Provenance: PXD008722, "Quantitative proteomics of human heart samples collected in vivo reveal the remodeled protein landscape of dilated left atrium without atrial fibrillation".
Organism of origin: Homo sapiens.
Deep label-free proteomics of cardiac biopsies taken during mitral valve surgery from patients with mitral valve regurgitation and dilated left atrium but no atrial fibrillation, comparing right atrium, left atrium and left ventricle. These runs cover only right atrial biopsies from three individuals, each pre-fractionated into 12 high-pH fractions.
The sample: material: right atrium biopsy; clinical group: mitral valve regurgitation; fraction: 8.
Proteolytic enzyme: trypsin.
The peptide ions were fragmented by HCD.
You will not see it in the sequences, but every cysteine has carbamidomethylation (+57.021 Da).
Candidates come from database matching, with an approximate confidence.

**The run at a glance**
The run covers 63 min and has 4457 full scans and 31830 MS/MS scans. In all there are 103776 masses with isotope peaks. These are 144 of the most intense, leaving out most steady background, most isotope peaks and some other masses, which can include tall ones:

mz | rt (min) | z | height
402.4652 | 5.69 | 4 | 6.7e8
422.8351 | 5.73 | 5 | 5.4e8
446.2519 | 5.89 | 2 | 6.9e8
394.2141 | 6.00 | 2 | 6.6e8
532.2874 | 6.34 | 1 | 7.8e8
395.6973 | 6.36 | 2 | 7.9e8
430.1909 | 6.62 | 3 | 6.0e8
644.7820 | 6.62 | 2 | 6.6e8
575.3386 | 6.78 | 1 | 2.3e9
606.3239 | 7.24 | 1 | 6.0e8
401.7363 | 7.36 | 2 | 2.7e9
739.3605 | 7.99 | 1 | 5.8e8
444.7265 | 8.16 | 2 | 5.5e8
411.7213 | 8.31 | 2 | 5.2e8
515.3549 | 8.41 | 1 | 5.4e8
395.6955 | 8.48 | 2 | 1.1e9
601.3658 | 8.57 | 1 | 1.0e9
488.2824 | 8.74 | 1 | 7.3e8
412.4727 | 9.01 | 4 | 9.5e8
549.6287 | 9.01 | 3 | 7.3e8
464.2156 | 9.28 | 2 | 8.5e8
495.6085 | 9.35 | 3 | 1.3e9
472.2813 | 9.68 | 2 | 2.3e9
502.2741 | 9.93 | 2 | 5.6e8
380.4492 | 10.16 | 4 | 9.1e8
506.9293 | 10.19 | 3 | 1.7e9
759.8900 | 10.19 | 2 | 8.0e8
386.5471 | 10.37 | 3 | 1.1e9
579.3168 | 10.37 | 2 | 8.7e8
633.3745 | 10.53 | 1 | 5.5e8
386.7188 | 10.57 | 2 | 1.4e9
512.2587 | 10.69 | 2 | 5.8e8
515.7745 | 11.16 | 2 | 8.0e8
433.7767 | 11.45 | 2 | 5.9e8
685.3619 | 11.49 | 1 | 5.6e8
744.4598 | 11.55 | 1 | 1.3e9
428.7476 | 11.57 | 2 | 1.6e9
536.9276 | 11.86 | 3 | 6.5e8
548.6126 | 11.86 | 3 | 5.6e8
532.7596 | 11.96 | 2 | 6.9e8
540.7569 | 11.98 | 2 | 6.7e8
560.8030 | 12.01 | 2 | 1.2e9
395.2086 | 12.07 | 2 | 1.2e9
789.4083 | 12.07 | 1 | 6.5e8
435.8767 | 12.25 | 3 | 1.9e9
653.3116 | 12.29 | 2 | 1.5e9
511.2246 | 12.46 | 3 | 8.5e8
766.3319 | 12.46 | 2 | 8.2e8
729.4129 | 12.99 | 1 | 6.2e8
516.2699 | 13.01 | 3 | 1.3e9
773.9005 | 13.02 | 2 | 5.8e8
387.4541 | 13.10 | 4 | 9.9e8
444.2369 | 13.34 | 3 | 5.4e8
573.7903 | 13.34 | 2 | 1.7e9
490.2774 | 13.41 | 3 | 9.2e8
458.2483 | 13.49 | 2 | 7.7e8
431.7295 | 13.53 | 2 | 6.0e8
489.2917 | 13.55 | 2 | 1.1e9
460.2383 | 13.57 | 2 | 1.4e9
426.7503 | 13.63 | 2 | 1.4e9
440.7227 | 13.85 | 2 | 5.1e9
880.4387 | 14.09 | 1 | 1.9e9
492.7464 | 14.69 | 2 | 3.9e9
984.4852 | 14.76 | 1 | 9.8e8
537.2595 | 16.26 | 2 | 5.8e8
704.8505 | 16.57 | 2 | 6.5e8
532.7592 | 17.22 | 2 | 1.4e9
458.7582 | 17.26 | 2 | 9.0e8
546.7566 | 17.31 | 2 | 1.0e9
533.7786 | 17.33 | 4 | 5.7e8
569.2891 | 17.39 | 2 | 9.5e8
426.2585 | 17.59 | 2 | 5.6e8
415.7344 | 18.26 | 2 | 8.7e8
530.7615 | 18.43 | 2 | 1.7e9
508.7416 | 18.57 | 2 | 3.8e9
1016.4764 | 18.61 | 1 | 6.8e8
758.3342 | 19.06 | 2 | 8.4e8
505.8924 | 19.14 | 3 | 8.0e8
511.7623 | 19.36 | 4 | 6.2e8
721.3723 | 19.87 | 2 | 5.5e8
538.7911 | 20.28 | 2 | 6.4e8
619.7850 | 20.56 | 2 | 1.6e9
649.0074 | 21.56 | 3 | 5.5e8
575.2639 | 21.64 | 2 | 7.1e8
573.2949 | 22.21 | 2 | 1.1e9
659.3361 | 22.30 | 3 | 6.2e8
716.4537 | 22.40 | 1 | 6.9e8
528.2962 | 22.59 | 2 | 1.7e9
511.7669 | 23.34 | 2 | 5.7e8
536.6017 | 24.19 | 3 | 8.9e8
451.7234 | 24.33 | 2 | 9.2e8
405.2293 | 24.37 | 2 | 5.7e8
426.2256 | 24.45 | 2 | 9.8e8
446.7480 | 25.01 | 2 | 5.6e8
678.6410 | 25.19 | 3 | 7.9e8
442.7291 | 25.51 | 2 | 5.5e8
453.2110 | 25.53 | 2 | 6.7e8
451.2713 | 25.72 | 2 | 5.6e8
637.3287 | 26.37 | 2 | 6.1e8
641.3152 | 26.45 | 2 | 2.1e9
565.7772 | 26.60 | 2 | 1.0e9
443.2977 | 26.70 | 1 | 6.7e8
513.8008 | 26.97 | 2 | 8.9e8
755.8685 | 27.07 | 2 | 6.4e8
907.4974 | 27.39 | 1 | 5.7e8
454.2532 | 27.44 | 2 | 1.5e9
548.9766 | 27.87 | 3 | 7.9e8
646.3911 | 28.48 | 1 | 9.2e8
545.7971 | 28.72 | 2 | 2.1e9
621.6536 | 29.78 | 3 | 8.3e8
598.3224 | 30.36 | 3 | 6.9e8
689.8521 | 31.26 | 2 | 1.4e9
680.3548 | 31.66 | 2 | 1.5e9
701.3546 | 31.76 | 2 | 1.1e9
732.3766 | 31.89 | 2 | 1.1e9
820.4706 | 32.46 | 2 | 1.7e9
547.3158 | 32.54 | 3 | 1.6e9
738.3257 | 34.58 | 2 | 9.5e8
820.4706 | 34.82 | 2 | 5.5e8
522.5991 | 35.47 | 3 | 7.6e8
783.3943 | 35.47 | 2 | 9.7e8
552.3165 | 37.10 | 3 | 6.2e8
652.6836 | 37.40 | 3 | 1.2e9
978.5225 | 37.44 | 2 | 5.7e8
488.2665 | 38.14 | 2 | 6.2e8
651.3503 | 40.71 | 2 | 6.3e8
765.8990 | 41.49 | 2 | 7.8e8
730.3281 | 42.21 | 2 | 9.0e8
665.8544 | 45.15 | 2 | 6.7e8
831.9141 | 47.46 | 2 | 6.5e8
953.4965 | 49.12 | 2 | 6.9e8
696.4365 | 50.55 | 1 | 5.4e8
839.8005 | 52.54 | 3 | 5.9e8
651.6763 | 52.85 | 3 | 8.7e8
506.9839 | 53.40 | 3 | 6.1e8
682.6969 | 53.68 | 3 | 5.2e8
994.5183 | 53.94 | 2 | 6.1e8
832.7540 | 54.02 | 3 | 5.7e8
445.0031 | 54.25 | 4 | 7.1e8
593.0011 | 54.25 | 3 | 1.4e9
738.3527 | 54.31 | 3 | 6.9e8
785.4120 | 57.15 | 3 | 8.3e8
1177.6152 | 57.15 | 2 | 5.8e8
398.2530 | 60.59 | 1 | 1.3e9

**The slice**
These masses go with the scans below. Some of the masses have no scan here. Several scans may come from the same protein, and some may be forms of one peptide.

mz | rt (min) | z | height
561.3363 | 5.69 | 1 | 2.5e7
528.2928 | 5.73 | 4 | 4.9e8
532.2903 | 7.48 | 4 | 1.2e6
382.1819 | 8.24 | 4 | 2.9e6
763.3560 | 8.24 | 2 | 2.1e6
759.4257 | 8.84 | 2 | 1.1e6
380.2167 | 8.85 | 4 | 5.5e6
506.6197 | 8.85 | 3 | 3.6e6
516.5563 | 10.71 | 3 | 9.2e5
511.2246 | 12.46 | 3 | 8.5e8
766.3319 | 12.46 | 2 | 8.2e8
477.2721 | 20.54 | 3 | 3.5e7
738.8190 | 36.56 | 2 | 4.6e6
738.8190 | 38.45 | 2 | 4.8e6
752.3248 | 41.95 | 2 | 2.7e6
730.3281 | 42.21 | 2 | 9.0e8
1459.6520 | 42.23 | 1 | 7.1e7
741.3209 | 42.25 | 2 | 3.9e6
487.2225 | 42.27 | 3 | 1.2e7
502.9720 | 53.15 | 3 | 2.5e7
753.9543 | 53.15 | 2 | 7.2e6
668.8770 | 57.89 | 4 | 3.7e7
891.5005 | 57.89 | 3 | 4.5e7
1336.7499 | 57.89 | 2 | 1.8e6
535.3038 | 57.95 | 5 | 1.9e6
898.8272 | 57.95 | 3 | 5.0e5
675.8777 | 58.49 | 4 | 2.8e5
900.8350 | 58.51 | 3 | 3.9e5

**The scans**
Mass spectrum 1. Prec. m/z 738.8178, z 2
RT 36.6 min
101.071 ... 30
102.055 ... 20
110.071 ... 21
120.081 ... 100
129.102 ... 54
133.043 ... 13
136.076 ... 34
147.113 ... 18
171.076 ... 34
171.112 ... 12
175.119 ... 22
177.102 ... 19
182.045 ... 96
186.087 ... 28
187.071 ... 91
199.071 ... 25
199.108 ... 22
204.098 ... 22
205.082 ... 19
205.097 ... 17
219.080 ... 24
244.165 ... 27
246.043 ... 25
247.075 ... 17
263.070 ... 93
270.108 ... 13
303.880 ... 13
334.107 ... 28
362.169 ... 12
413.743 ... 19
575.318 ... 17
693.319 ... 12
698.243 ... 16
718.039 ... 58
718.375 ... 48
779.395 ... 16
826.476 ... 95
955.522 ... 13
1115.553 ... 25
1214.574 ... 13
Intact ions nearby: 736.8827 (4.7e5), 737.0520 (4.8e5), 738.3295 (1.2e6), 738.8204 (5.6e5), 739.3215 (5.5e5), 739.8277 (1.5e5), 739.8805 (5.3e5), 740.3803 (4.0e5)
Peptide call: DM[+15.9949]ASNYKELGFQ[+0.9840]G (less likely)
From: Myoglobin (MB, P02144), if the peptide is right
Peaks accounted for:
102.055  immonium E
120.081  immonium F
136.076  immonium Y
187.071  y2-H2O
199.071  b2-CH4SO
205.082  y2
263.070  b2
270.108  b3-CH4SO
334.107  b3
698.243  b6
779.395  y7
1214.574  y11

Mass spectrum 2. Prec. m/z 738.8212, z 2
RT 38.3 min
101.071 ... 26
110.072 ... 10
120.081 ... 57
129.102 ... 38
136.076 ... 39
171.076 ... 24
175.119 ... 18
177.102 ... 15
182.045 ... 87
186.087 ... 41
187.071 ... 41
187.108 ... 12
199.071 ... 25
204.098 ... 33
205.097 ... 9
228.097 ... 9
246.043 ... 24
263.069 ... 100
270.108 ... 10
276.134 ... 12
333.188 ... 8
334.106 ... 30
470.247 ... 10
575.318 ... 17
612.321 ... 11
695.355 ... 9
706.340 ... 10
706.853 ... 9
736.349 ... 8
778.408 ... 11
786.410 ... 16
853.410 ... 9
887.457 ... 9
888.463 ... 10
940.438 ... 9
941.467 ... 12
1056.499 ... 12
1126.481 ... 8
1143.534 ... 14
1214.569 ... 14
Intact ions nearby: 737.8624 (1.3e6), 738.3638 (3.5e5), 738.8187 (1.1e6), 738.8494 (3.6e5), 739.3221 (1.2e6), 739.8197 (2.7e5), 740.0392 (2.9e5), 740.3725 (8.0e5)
Peptide call: DM[+15.9949]ASN[+0.9840]YKELGFQG (almost certain)
From: Myoglobin (MB, P02144)
Peaks accounted for:
101.071  immonium Q
120.081  immonium F
136.076  immonium Y
177.102  int. GF-CO
186.087  y2-H2O
187.071  y2-NH3
199.071  b2-CH4SO
204.098  y2
205.097  int. GF
263.069  b2
270.108  b3-CH4SO
276.134  int. FQ
334.106  b3
778.408  y7
941.467  y8
1056.499  y9
1126.481  b10
1143.534  y10
1214.569  y11

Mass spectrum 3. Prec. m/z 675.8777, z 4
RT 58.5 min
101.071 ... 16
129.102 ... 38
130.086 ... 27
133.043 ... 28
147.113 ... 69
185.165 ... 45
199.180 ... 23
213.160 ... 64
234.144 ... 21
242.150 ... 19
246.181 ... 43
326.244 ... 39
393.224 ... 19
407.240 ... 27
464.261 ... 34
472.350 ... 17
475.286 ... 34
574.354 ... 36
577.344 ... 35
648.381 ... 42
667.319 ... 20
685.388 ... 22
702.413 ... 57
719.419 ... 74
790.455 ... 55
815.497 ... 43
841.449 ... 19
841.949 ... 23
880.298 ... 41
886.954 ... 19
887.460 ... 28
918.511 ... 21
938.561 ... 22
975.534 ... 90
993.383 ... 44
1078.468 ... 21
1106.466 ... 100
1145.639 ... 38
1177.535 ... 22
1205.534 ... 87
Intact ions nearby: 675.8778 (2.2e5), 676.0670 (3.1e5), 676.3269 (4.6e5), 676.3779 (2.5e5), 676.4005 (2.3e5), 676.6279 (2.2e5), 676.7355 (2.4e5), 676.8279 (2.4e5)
Peptide call: [+27.9949]-HKIPVKYLEFISECIIQVLQSK (about even)
From: Myoglobin (MB, P02144), if the peptide is right
Peaks accounted for:
101.071  immonium Q
129.102  y1-H2O
130.086  y1-NH3
133.043  immonium C(cam)
147.113  y1
234.144  y2
407.240  b3
475.286  y4
574.354  y5
685.388  y6-NH3
702.413  y6
815.497  y7
886.954  b14^2+
887.460  b14^2+ isotope

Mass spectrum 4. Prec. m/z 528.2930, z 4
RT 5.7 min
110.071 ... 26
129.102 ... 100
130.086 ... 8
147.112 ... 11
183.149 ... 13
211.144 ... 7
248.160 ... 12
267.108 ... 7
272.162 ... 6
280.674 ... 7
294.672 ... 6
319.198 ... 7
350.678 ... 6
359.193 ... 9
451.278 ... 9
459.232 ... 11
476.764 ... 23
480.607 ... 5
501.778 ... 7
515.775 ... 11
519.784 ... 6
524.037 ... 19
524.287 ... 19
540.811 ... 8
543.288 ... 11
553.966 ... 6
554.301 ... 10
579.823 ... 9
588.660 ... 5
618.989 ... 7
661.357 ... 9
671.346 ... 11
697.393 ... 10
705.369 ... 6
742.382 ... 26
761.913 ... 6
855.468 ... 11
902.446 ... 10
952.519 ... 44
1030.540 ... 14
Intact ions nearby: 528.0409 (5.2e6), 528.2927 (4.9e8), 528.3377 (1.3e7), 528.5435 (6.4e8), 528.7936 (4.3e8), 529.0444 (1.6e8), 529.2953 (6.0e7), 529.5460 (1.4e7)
Peptide call: KKGHHEAEIKPLAQSHATK (about even) or KKGHHEAELKPLAQSHATK (about even)
From: Myoglobin (MB, P02144)
Peaks accounted for, taking the likeliest candidate:
110.071  immonium H
129.102  b2^2+
130.086  y1-NH3
147.112  y1
183.149  int. PL-CO
211.144  int. PL
248.160  y2
267.108  int. HE
294.672  b5^2+
319.198  y3
350.678  b6-NH3^2+
359.193  b6^2+
451.278  b4
459.232  b8^2+
476.764  y9^2+
480.607  b13^3+
515.775  b9^2+
524.037  p-NH3^4+
524.287  p-NH3^4+ isotope
540.811  y10^2+
543.288  y5
553.966  y15^3+
554.301  y15^3+ isotope
579.823  b10^2+
661.357  y18^3+
671.346  y6
697.393  y13^2+
742.382  y7
761.913  y14^2+
855.468  y8
952.519  y9
1030.540  b9

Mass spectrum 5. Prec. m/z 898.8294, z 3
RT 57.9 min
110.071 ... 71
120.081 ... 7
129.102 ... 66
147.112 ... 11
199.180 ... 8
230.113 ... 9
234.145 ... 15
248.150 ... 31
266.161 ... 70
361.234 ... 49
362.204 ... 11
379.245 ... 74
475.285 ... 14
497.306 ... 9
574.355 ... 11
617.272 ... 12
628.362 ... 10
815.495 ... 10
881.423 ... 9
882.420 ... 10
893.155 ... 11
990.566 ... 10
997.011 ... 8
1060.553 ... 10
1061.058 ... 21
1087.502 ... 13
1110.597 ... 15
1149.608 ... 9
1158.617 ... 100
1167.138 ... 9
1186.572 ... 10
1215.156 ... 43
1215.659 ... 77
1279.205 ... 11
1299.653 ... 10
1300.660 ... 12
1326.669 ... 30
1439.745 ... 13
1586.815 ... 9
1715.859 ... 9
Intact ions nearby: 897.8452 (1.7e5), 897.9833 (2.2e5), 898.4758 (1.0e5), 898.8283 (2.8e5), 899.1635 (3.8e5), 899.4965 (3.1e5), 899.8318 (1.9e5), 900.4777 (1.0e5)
Peptide call: HKIPVKYLEFISECIIQVLQSK plus a sodium ion in place of a proton (+21.982 Da), site not determined (highly likely)
From: Myoglobin (MB, P02144)
Peaks accounted for:
110.071  immonium H
120.081  immonium F
129.102  y1-H2O
147.112  y1
234.145  y2
248.150  b2-H2O
266.161  b2
361.234  b3-H2O
362.204  y3
379.245  b3
475.285  y4
574.355  y5
628.362  b10^2+
815.495  y7
893.155  p-NH3^3+
1060.553  y17^2+
1061.058  b17^2+
1110.597  b18^2+
1149.608  y19-H2O^2+
1158.617  y19^2+
1167.138  b19^2+
1215.156  y20^2+
1215.659  y20^2+ isotope
1279.205  y21^2+
1326.669  y11
1439.745  y12
1586.815  y13
1715.859  y14

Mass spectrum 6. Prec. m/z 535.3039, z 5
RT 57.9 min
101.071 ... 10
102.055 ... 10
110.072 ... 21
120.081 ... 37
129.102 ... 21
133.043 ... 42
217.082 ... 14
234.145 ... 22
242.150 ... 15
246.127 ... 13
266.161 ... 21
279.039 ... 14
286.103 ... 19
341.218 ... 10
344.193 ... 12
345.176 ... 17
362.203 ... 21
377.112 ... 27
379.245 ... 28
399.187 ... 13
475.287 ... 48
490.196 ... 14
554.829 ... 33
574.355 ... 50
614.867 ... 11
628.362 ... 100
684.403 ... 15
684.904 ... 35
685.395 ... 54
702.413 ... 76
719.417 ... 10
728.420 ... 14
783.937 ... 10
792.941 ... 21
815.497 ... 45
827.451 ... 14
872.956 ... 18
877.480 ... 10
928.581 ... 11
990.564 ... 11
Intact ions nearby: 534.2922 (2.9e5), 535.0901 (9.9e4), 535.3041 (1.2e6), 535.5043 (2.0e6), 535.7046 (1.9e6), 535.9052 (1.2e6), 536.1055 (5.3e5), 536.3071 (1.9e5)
Compared with scan 5, this peptide measures about 21.98 Da lighter. The peaks in common include that scan's b2, b3, b10^2+, y2, y3, y4, y5 and y7.
Peptide call: HKIPVKYLEFISECIIQVLQSK (almost certain)
From: Myoglobin (MB, P02144)
Peaks accounted for:
101.071  immonium Q
102.055  immonium E
110.072  immonium H
120.081  immonium F
129.102  y1-H2O
133.043  immonium C(cam)
217.082  int. SE
234.145  y2
242.150  int. IQ
266.161  b2
341.218  int. IQV
344.193  y3-H2O
345.176  y3-NH3
362.203  y3
377.112  int. SEC
379.245  b3
475.287  y4
490.196  int. ISEC
554.829  b9^2+
574.355  y5
628.362  b10^2+
684.403  y6-H2O
684.904  b11^2+
702.413  y6
719.417  b12-H2O^2+
728.420  b12^2+
783.937  b13-H2O^2+
792.941  b13^2+
815.497  y7
872.956  b14^2+
928.581  y8

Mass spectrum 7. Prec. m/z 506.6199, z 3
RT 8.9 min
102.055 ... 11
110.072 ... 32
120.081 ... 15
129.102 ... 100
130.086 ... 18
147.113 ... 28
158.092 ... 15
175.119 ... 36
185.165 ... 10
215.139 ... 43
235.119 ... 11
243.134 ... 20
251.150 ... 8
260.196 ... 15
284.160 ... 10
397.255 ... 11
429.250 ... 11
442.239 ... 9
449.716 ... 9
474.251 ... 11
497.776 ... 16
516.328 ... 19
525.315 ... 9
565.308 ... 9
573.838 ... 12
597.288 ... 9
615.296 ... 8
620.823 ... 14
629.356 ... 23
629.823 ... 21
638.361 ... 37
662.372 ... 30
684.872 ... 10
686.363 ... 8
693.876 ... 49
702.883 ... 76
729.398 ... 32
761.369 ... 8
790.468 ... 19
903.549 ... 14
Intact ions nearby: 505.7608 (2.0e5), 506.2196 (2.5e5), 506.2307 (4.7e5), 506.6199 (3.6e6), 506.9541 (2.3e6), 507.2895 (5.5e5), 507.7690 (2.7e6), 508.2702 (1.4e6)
Peptide call: IEEDKLKHQHLK (almost certain)
From: Palmdelphin (PALMD, Q9NP74)
Peaks accounted for:
102.055  immonium E
110.072  immonium H
129.102  y1-H2O
130.086  y1-NH3
147.113  y1
215.139  a2
243.134  b2
251.150  int. HL
260.196  y2
397.255  y3
516.328  y8^2+
525.315  y4
573.838  y9^2+
597.288  b5-H2O
615.296  b5
620.823  b10-H2O^2+
629.356  y10-H2O^2+
629.823  b10^2+
638.361  y10^2+
662.372  y5
693.876  y11-H2O^2+
702.883  y11^2+
790.468  y6
903.549  y7

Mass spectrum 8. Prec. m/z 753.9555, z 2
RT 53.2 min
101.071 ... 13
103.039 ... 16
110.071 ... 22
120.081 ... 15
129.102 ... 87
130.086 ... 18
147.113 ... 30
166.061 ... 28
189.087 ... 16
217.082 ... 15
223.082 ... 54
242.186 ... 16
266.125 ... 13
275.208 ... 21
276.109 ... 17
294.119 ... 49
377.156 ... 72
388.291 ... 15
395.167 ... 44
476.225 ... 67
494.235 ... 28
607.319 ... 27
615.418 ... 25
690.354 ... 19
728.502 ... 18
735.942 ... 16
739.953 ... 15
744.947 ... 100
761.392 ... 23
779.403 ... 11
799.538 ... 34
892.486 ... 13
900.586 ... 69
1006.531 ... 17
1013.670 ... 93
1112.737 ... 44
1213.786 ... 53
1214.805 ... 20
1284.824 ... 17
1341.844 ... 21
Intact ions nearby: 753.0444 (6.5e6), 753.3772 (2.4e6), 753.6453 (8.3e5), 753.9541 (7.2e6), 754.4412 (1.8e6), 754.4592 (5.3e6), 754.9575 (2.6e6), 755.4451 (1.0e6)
Peptide call: [+27.9949]-HGATVLTALGGILKK (highly likely)
From: Myoglobin (MB, P02144)
Peaks accounted for:
110.071  immonium H
129.102  y1-H2O
130.086  y1-NH3
147.113  y1
166.061  b1
223.082  b2
242.186  int. LK
266.125  a3
275.208  y2
276.109  b3-H2O
294.119  b3
377.156  b4-H2O
388.291  y3
395.167  b4
476.225  b5-H2O
494.235  b5
607.319  b6
615.418  y6
690.354  b7-H2O
728.502  y7
744.947  p-H2O^2+
761.392  b8-H2O
779.403  b8
799.538  y8
892.486  b9
900.586  y9
1006.531  b11
1013.670  y10
1112.737  y11
1213.786  y12
1284.824  y13
1341.844  y14

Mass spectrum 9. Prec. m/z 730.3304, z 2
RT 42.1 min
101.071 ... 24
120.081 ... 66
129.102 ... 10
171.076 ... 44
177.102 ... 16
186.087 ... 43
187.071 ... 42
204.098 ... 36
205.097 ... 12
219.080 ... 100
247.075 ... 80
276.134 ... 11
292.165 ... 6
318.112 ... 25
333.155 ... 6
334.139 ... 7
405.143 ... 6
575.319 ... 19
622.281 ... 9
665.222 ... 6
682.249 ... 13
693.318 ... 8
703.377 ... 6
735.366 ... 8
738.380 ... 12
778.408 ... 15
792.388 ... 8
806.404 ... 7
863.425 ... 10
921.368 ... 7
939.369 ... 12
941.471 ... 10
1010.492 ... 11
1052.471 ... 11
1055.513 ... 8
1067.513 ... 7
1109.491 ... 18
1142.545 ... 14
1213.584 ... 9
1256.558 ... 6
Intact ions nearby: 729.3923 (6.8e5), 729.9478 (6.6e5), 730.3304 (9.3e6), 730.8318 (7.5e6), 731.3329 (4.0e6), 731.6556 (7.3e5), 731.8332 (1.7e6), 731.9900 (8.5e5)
Relative to scan 2, the neutral mass is about 16.98 Da lighter. Recurring here: that scan's y2, y7 and y8. Moved by the same mass: that scan's b10 to 1109.491.
Peptide call: DMASNYKELGFQG (almost certain)
From: Myoglobin (MB, P02144)
Peaks accounted for:
101.071  immonium Q
120.081  immonium F
177.102  int. GF-CO
186.087  y2-H2O
187.071  y2-NH3
204.098  y2
205.097  int. GF
219.080  a2
247.075  b2
276.134  int. FQ
292.165  int. YK
318.112  b3
333.155  y3-H2O
334.139  y3-NH3
405.143  b4
665.222  b6-NH3
682.249  b6
778.408  y7
921.368  b8-H2O
941.471  y8
1052.471  b9
1055.513  y9
1109.491  b10
1142.545  y10
1213.584  y11
1256.558  b11

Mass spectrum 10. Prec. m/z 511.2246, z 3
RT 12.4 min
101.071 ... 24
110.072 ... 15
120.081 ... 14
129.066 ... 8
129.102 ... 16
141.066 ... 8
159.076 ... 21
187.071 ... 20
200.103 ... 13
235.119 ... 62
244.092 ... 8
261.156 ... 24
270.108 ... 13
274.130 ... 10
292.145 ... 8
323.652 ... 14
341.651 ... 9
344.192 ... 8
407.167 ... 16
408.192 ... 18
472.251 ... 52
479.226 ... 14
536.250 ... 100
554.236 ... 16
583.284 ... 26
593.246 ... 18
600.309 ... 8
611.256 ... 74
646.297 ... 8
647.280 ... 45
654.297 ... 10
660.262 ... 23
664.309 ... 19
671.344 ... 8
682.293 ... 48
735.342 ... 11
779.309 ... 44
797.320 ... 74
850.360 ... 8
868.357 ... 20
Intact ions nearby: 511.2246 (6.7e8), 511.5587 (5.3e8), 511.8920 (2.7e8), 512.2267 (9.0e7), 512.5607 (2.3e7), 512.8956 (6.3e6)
Peptide call: HPGDFGADAQGAM[+15.9949]NK (almost certain)
From: Myoglobin (MB, P02144)
Peaks accounted for:
101.071  immonium Q
110.072  immonium H
120.081  immonium F
129.066  int. GA
129.102  y1-H2O
159.076  int. AD-CO
187.071  int. AD
200.103  int. AQ
235.119  b2
244.092  int. GAD
261.156  y2
270.108  int. PGD
274.130  b3-H2O
341.651  b7^2+
344.192  y3-CH4SO
407.167  b4
408.192  y3
472.251  y5-CH4SO
479.226  y4
536.250  y5
554.236  b5
593.246  b6-H2O
600.309  y6-CH4SO
611.256  b6
647.280  y6-NH3
654.297  a7
664.309  y6
671.344  y7-CH4SO
682.293  b7
735.342  y7
779.309  b8-H2O
797.320  b8
868.357  b9

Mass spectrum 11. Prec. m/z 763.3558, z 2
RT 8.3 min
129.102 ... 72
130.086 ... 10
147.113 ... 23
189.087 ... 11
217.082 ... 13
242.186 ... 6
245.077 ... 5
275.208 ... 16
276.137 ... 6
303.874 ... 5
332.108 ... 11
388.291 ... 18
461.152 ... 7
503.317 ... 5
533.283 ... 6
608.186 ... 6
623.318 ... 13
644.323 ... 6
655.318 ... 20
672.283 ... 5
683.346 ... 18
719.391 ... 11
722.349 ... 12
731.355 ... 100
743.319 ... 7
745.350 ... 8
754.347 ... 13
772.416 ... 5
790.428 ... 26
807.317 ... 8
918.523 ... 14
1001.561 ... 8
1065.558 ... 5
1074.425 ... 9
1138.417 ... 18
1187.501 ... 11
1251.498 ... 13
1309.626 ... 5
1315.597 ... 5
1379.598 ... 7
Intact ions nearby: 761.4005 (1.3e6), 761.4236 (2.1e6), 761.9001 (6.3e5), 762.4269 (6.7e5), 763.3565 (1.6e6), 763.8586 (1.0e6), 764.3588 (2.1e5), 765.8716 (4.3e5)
Peptide call: SEDEM[+15.9949]KASEDLKK (almost certain)
From: Myoglobin (MB, P02144)
Peaks accounted for:
129.102  y1-H2O
130.086  y1-NH3
147.113  y1
189.087  a2
217.082  b2
242.186  int. LK
245.077  int. ED
275.208  y2
276.137  int. M[+15.9949]K
332.108  b3
388.291  y3
461.152  b4
503.317  y4
533.283  y9^2+
608.186  b5
623.318  y11-CH4SO^2+
655.318  y11^2+
672.283  b6-CH4SO
719.391  y6
731.355  p-CH4SO^2+
743.319  b7-CH4SO
754.347  p-H2O^2+
772.416  y7-H2O
790.428  y7
807.317  b7
918.523  y8
1001.561  y9-CH4SO
1065.558  y9
1074.425  b10-CH4SO
1138.417  b10
1187.501  b11-CH4SO
1251.498  b11
1309.626  y11
1315.597  b12-CH4SO
1379.598  b12

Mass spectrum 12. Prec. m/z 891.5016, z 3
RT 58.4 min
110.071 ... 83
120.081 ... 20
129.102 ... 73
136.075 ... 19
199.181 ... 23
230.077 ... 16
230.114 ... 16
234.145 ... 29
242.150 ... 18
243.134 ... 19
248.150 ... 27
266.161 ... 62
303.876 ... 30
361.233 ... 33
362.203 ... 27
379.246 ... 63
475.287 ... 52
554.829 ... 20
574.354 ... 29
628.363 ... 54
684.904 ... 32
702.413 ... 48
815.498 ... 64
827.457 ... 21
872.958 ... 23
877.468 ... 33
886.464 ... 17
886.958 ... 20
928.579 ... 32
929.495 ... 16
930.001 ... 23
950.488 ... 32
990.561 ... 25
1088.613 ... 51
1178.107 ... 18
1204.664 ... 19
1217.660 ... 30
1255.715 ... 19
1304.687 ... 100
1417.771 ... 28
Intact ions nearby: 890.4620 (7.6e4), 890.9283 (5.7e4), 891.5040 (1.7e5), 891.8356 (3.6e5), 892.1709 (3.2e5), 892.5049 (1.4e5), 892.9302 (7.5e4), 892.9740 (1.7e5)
Same neutral mass as scan 6, in a different charge state. Shared peaks include that scan's b14^2+, y2, y3, y4, y5, y6, y7 and y8.
Peptide call: HKIPVKYLEFISECIIQVLQSK (almost certain)
From: Myoglobin (MB, P02144)
Peaks accounted for:
110.071  immonium H
120.081  immonium F
129.102  y1-H2O
136.075  immonium Y
234.145  y2
242.150  int. IQ
243.134  int. LE
248.150  b2-H2O
266.161  b2
361.233  b3-H2O
362.203  y3
379.246  b3
475.287  y4
554.829  b9^2+
574.354  y5
628.363  b10^2+
684.904  b11^2+
702.413  y6
815.498  y7
872.958  b14^2+
928.579  y8
929.495  b15^2+
930.001  b15^2+ isotope
1088.613  y9
1217.660  y10
1255.715  b10
1304.687  y11
1417.771  y12

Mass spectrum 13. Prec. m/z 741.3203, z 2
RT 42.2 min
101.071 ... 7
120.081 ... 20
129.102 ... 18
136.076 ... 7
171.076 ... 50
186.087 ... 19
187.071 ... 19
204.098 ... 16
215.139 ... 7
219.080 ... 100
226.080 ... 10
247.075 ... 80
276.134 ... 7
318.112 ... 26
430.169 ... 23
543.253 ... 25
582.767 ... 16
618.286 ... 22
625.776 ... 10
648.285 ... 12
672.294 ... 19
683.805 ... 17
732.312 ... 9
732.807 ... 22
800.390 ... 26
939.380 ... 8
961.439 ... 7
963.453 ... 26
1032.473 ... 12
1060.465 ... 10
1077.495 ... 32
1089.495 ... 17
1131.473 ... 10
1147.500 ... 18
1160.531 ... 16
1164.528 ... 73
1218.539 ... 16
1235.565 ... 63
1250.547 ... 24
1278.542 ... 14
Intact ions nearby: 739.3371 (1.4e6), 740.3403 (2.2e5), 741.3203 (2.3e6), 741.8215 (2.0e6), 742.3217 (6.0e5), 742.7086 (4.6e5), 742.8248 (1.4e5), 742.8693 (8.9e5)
Peptide call: unknown

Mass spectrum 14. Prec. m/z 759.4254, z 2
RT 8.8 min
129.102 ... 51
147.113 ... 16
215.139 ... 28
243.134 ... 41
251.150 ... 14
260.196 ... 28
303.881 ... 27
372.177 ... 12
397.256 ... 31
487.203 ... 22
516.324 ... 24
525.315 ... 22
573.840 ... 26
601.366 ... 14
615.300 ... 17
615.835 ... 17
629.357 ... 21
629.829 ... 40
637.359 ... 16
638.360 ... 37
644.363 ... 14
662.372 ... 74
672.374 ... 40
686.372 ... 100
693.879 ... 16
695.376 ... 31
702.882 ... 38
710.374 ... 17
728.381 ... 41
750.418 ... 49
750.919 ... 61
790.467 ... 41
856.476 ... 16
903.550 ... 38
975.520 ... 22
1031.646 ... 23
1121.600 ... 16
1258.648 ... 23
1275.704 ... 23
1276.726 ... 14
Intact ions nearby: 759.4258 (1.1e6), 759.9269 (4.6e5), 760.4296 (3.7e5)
Same neutral mass as scan 7, in a different charge state and at about the same time. Shared peaks include that scan's y4, y5, y6, y7, y8^2+, y9^2+, y10^2+ and y11^2+.
Peptide call: IEEDKLKHQHLK (almost certain)
From: Palmdelphin (PALMD, Q9NP74)
Peaks accounted for:
129.102  y1-H2O
147.113  y1
215.139  a2
243.134  b2
251.150  int. HL
260.196  y2
372.177  b3
397.256  y3
487.203  b4
516.324  y8^2+
525.315  y4
573.840  y9^2+
615.300  b5
629.357  y10-H2O^2+
629.829  b10^2+
638.360  y10^2+
662.372  y5
686.372  b11^2+
693.879  y11-H2O^2+
702.882  y11^2+
710.374  b6-H2O
728.381  b6
750.418  p-H2O^2+
750.919  p-H2O^2+ isotope
790.467  y6
856.476  b7
903.550  y7
975.520  b8-H2O
1031.646  y8
1121.600  b9
1258.648  b10
1275.704  y10

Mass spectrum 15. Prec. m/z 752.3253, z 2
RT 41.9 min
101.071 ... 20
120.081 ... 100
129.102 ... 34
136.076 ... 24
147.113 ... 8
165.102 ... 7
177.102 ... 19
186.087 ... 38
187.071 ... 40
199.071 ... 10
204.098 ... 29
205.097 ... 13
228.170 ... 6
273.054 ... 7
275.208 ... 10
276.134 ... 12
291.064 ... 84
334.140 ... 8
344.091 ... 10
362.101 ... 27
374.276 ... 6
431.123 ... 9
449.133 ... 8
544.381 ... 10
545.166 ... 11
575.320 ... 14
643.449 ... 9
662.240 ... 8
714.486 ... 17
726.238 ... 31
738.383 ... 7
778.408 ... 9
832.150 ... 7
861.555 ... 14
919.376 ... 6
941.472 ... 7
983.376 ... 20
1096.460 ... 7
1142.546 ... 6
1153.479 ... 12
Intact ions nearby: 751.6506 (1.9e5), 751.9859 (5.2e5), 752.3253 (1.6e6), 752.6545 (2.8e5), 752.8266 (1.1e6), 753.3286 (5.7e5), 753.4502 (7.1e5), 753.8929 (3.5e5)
Against scan 2, the neutral mass is about 27.01 Da heavier. Recurring here: scan 2's y2, y7 and y8. Moved by the same mass: that scan's b10 to 1153.479.
Peptide call: [+27.9949]-DM[+15.9949]ASNYKELGFQG (highly likely)
From: Myoglobin (MB, P02144)
Peaks accounted for:
101.071  immonium Q
120.081  immonium F
136.076  immonium Y
177.102  int. GF-CO
186.087  y2-H2O
187.071  y2-NH3
204.098  y2
205.097  int. GF
273.054  b2-H2O
276.134  int. FQ
291.064  b2
334.140  y3-NH3
344.091  b3-H2O
362.101  b3
431.123  b4-H2O
449.133  b4
545.166  b5-H2O
662.240  b6-CH4SO
726.238  b6
778.408  y7
919.376  b8-CH4SO
941.472  y8
983.376  b8
1096.460  b9
1142.546  y10
1153.479  b10

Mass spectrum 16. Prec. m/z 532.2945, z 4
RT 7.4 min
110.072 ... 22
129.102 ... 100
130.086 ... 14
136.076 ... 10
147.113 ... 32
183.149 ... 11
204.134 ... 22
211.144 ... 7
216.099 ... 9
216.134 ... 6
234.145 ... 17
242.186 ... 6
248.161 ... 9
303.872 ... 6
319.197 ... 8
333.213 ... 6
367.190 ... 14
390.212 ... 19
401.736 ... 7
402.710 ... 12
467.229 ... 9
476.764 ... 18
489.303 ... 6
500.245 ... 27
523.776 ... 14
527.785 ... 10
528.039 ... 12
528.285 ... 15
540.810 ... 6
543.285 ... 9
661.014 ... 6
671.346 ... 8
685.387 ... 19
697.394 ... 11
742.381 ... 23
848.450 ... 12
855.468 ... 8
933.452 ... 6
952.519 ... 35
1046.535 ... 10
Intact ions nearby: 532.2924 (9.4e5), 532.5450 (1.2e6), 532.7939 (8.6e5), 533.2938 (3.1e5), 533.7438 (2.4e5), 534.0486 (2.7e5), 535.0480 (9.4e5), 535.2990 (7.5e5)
Peptide call: KKGH[+15.9949]HEAEIKPLAQSHATK (less likely) or KKGHH[+15.9949]EAEIKPLAQSHATK (less likely) or KKGH[+15.9949]HEAELKPLAQSHATK (less likely)
From: Myoglobin (MB, P02144), if the peptide is right
Peaks accounted for, taking the likeliest candidate:
110.072  immonium H
129.102  b2^2+
130.086  y1-NH3
147.113  y1
183.149  int. PL-CO
211.144  int. PL
216.099  int. QS
242.186  int. IK
248.161  y2
319.197  y3
367.190  b6^2+
402.710  b7^2+
467.229  b8^2+
476.764  y9^2+
523.776  b9^2+
527.785  p-H2O^4+
528.039  p-NH3^4+
528.285  p-NH3^4+ isotope
540.810  y10^2+
543.285  y5
671.346  y6
697.394  y13^2+
742.381  y7
855.468  y8
933.452  b8
952.519  y9
1046.535  b9

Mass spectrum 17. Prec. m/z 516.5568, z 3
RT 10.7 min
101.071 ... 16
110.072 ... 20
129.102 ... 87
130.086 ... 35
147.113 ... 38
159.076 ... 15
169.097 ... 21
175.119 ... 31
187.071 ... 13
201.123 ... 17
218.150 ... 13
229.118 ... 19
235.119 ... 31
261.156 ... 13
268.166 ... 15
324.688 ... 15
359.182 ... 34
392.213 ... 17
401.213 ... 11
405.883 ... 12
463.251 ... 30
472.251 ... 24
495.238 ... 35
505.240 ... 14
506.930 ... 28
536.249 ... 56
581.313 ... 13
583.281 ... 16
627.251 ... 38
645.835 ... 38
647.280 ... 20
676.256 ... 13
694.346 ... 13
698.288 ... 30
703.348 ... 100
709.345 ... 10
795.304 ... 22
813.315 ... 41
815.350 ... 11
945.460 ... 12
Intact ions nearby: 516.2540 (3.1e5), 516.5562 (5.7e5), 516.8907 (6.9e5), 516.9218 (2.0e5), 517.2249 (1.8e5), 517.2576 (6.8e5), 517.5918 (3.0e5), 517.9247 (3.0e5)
Peptide call: HP[+15.9949]GDFGADAQGAM[+15.9949]NK (less likely)
From: Myoglobin (MB, P02144), if the peptide is right
Peaks accounted for:
101.071  immonium Q
110.072  immonium H
129.102  y1-H2O
130.086  y1-NH3
147.113  y1
261.156  y2
472.251  y5-CH4SO
536.249  y5
627.251  b6
647.280  y6-NH3
698.288  b7
795.304  b8-H2O
813.315  b8

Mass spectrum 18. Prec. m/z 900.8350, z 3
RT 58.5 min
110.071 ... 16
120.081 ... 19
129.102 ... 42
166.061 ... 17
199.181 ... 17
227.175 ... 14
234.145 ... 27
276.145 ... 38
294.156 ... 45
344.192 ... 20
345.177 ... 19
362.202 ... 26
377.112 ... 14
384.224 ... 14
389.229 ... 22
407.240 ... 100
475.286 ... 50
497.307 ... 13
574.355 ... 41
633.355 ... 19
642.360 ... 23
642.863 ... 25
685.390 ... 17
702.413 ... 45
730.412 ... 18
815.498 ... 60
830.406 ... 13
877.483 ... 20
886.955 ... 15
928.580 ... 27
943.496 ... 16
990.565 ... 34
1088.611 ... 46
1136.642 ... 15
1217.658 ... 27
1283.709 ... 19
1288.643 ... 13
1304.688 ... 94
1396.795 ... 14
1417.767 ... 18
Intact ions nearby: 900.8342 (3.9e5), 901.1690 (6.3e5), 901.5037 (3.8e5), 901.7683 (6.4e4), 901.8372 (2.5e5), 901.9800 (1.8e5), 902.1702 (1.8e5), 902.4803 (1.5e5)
Relative to scan 6, this peptide measures about 28.00 Da heavier. The peaks in common include scan 6's y2, y3, y4, y5, y6, y7 and y8. Moved by the same mass, divided by the ion's charge: scan 6's b2 to 294.156, b3 to 407.240, b10^2+ to 642.360, b14^2+ to 886.955.
Peptide call: [+27.9949]-HKIPVKYLEFISECIIQVLQSK (more likely than not)
From: Myoglobin (MB, P02144), if the peptide is right
Peaks accounted for:
110.071  immonium H
120.081  immonium F
129.102  y1-H2O
166.061  b1
199.181  int. II-CO
227.175  int. II
234.145  y2
276.145  b2-H2O
294.156  b2
344.192  y3-H2O
345.177  y3-NH3
362.202  y3
377.112  int. SEC
389.229  b3-H2O
407.240  b3
475.286  y4
574.355  y5
633.355  b10-H2O^2+
642.360  b10^2+
642.863  b10^2+ isotope
685.390  y6-NH3
702.413  y6
730.412  int. PVKYLE
815.498  y7
877.483  b7-NH3
886.955  b14^2+
928.580  y8
943.496  b15^2+
1088.611  y9
1136.642  b9
1217.658  y10
1283.709  b10
1304.688  y11
1396.795  b11
1417.767  y12

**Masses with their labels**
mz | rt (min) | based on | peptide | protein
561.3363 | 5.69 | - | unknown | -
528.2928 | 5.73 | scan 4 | KKGHHEAEIKPLAQSHATK (I or L uncertain) | MB
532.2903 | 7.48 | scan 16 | KKGH[+15.9949]HEAEIKPLAQSHATK (only a guess) | MB, if the peptide is right
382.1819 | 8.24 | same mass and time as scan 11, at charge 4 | SEDEM[+15.9949]KASEDLKK | MB
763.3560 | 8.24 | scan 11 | SEDEM[+15.9949]KASEDLKK | MB
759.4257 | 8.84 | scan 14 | IEEDKLKHQHLK | PALMD
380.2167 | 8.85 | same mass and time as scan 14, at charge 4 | IEEDKLKHQHLK | PALMD
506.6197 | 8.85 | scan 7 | IEEDKLKHQHLK | PALMD
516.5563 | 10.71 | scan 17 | HP[+15.9949]GDFGADAQGAM[+15.9949]NK (only a guess) | MB, if the peptide is right
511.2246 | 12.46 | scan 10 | HPGDFGADAQGAM[+15.9949]NK | MB
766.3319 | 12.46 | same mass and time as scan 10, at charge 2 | HPGDFGADAQGAM[+15.9949]NK | MB
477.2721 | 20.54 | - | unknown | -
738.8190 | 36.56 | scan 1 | DM[+15.9949]ASNYKELGFQ[+0.9840]G (only a guess) | MB, if the peptide is right
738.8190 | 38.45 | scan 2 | DM[+15.9949]ASN[+0.9840]YKELGFQG | MB
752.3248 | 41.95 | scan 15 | [+27.9949]-DM[+15.9949]ASNYKELGFQG | MB
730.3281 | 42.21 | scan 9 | DMASNYKELGFQG | MB
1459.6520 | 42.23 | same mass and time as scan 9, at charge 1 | DMASNYKELGFQG | MB
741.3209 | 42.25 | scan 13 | unknown | -
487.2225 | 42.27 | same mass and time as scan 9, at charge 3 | DMASNYKELGFQG | MB
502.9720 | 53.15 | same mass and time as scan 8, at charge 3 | [+27.9949]-HGATVLTALGGILKK | MB
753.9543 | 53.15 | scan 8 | [+27.9949]-HGATVLTALGGILKK | MB
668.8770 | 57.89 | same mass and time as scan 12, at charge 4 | HKIPVKYLEFISECIIQVLQSK | MB
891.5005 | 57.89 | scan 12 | HKIPVKYLEFISECIIQVLQSK | MB
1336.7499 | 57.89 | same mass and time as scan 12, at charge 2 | HKIPVKYLEFISECIIQVLQSK | MB
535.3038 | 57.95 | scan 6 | HKIPVKYLEFISECIIQVLQSK | MB
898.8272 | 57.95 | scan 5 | HKIPVKYLEFISECIIQVLQSK + a sodium ion in place of a proton (+21.982 Da) (site open) | MB
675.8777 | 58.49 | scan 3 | [+27.9949]-HKIPVKYLEFISECIIQVLQSK (only a guess) | MB, if the peptide is right
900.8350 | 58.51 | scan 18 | [+27.9949]-HKIPVKYLEFISECIIQVLQSK (uncertain) | MB, if the peptide is right

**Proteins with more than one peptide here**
- Scans 2, 4, 5, 6, 8, 9, 10, 11, 12 and 15: 6 peptides of Myoglobin (MB, P02144). These scans cover residues 52-134 and 142-154 of its 154 residues. Scans 1, 3, 16, 17 and 18 may belong here too.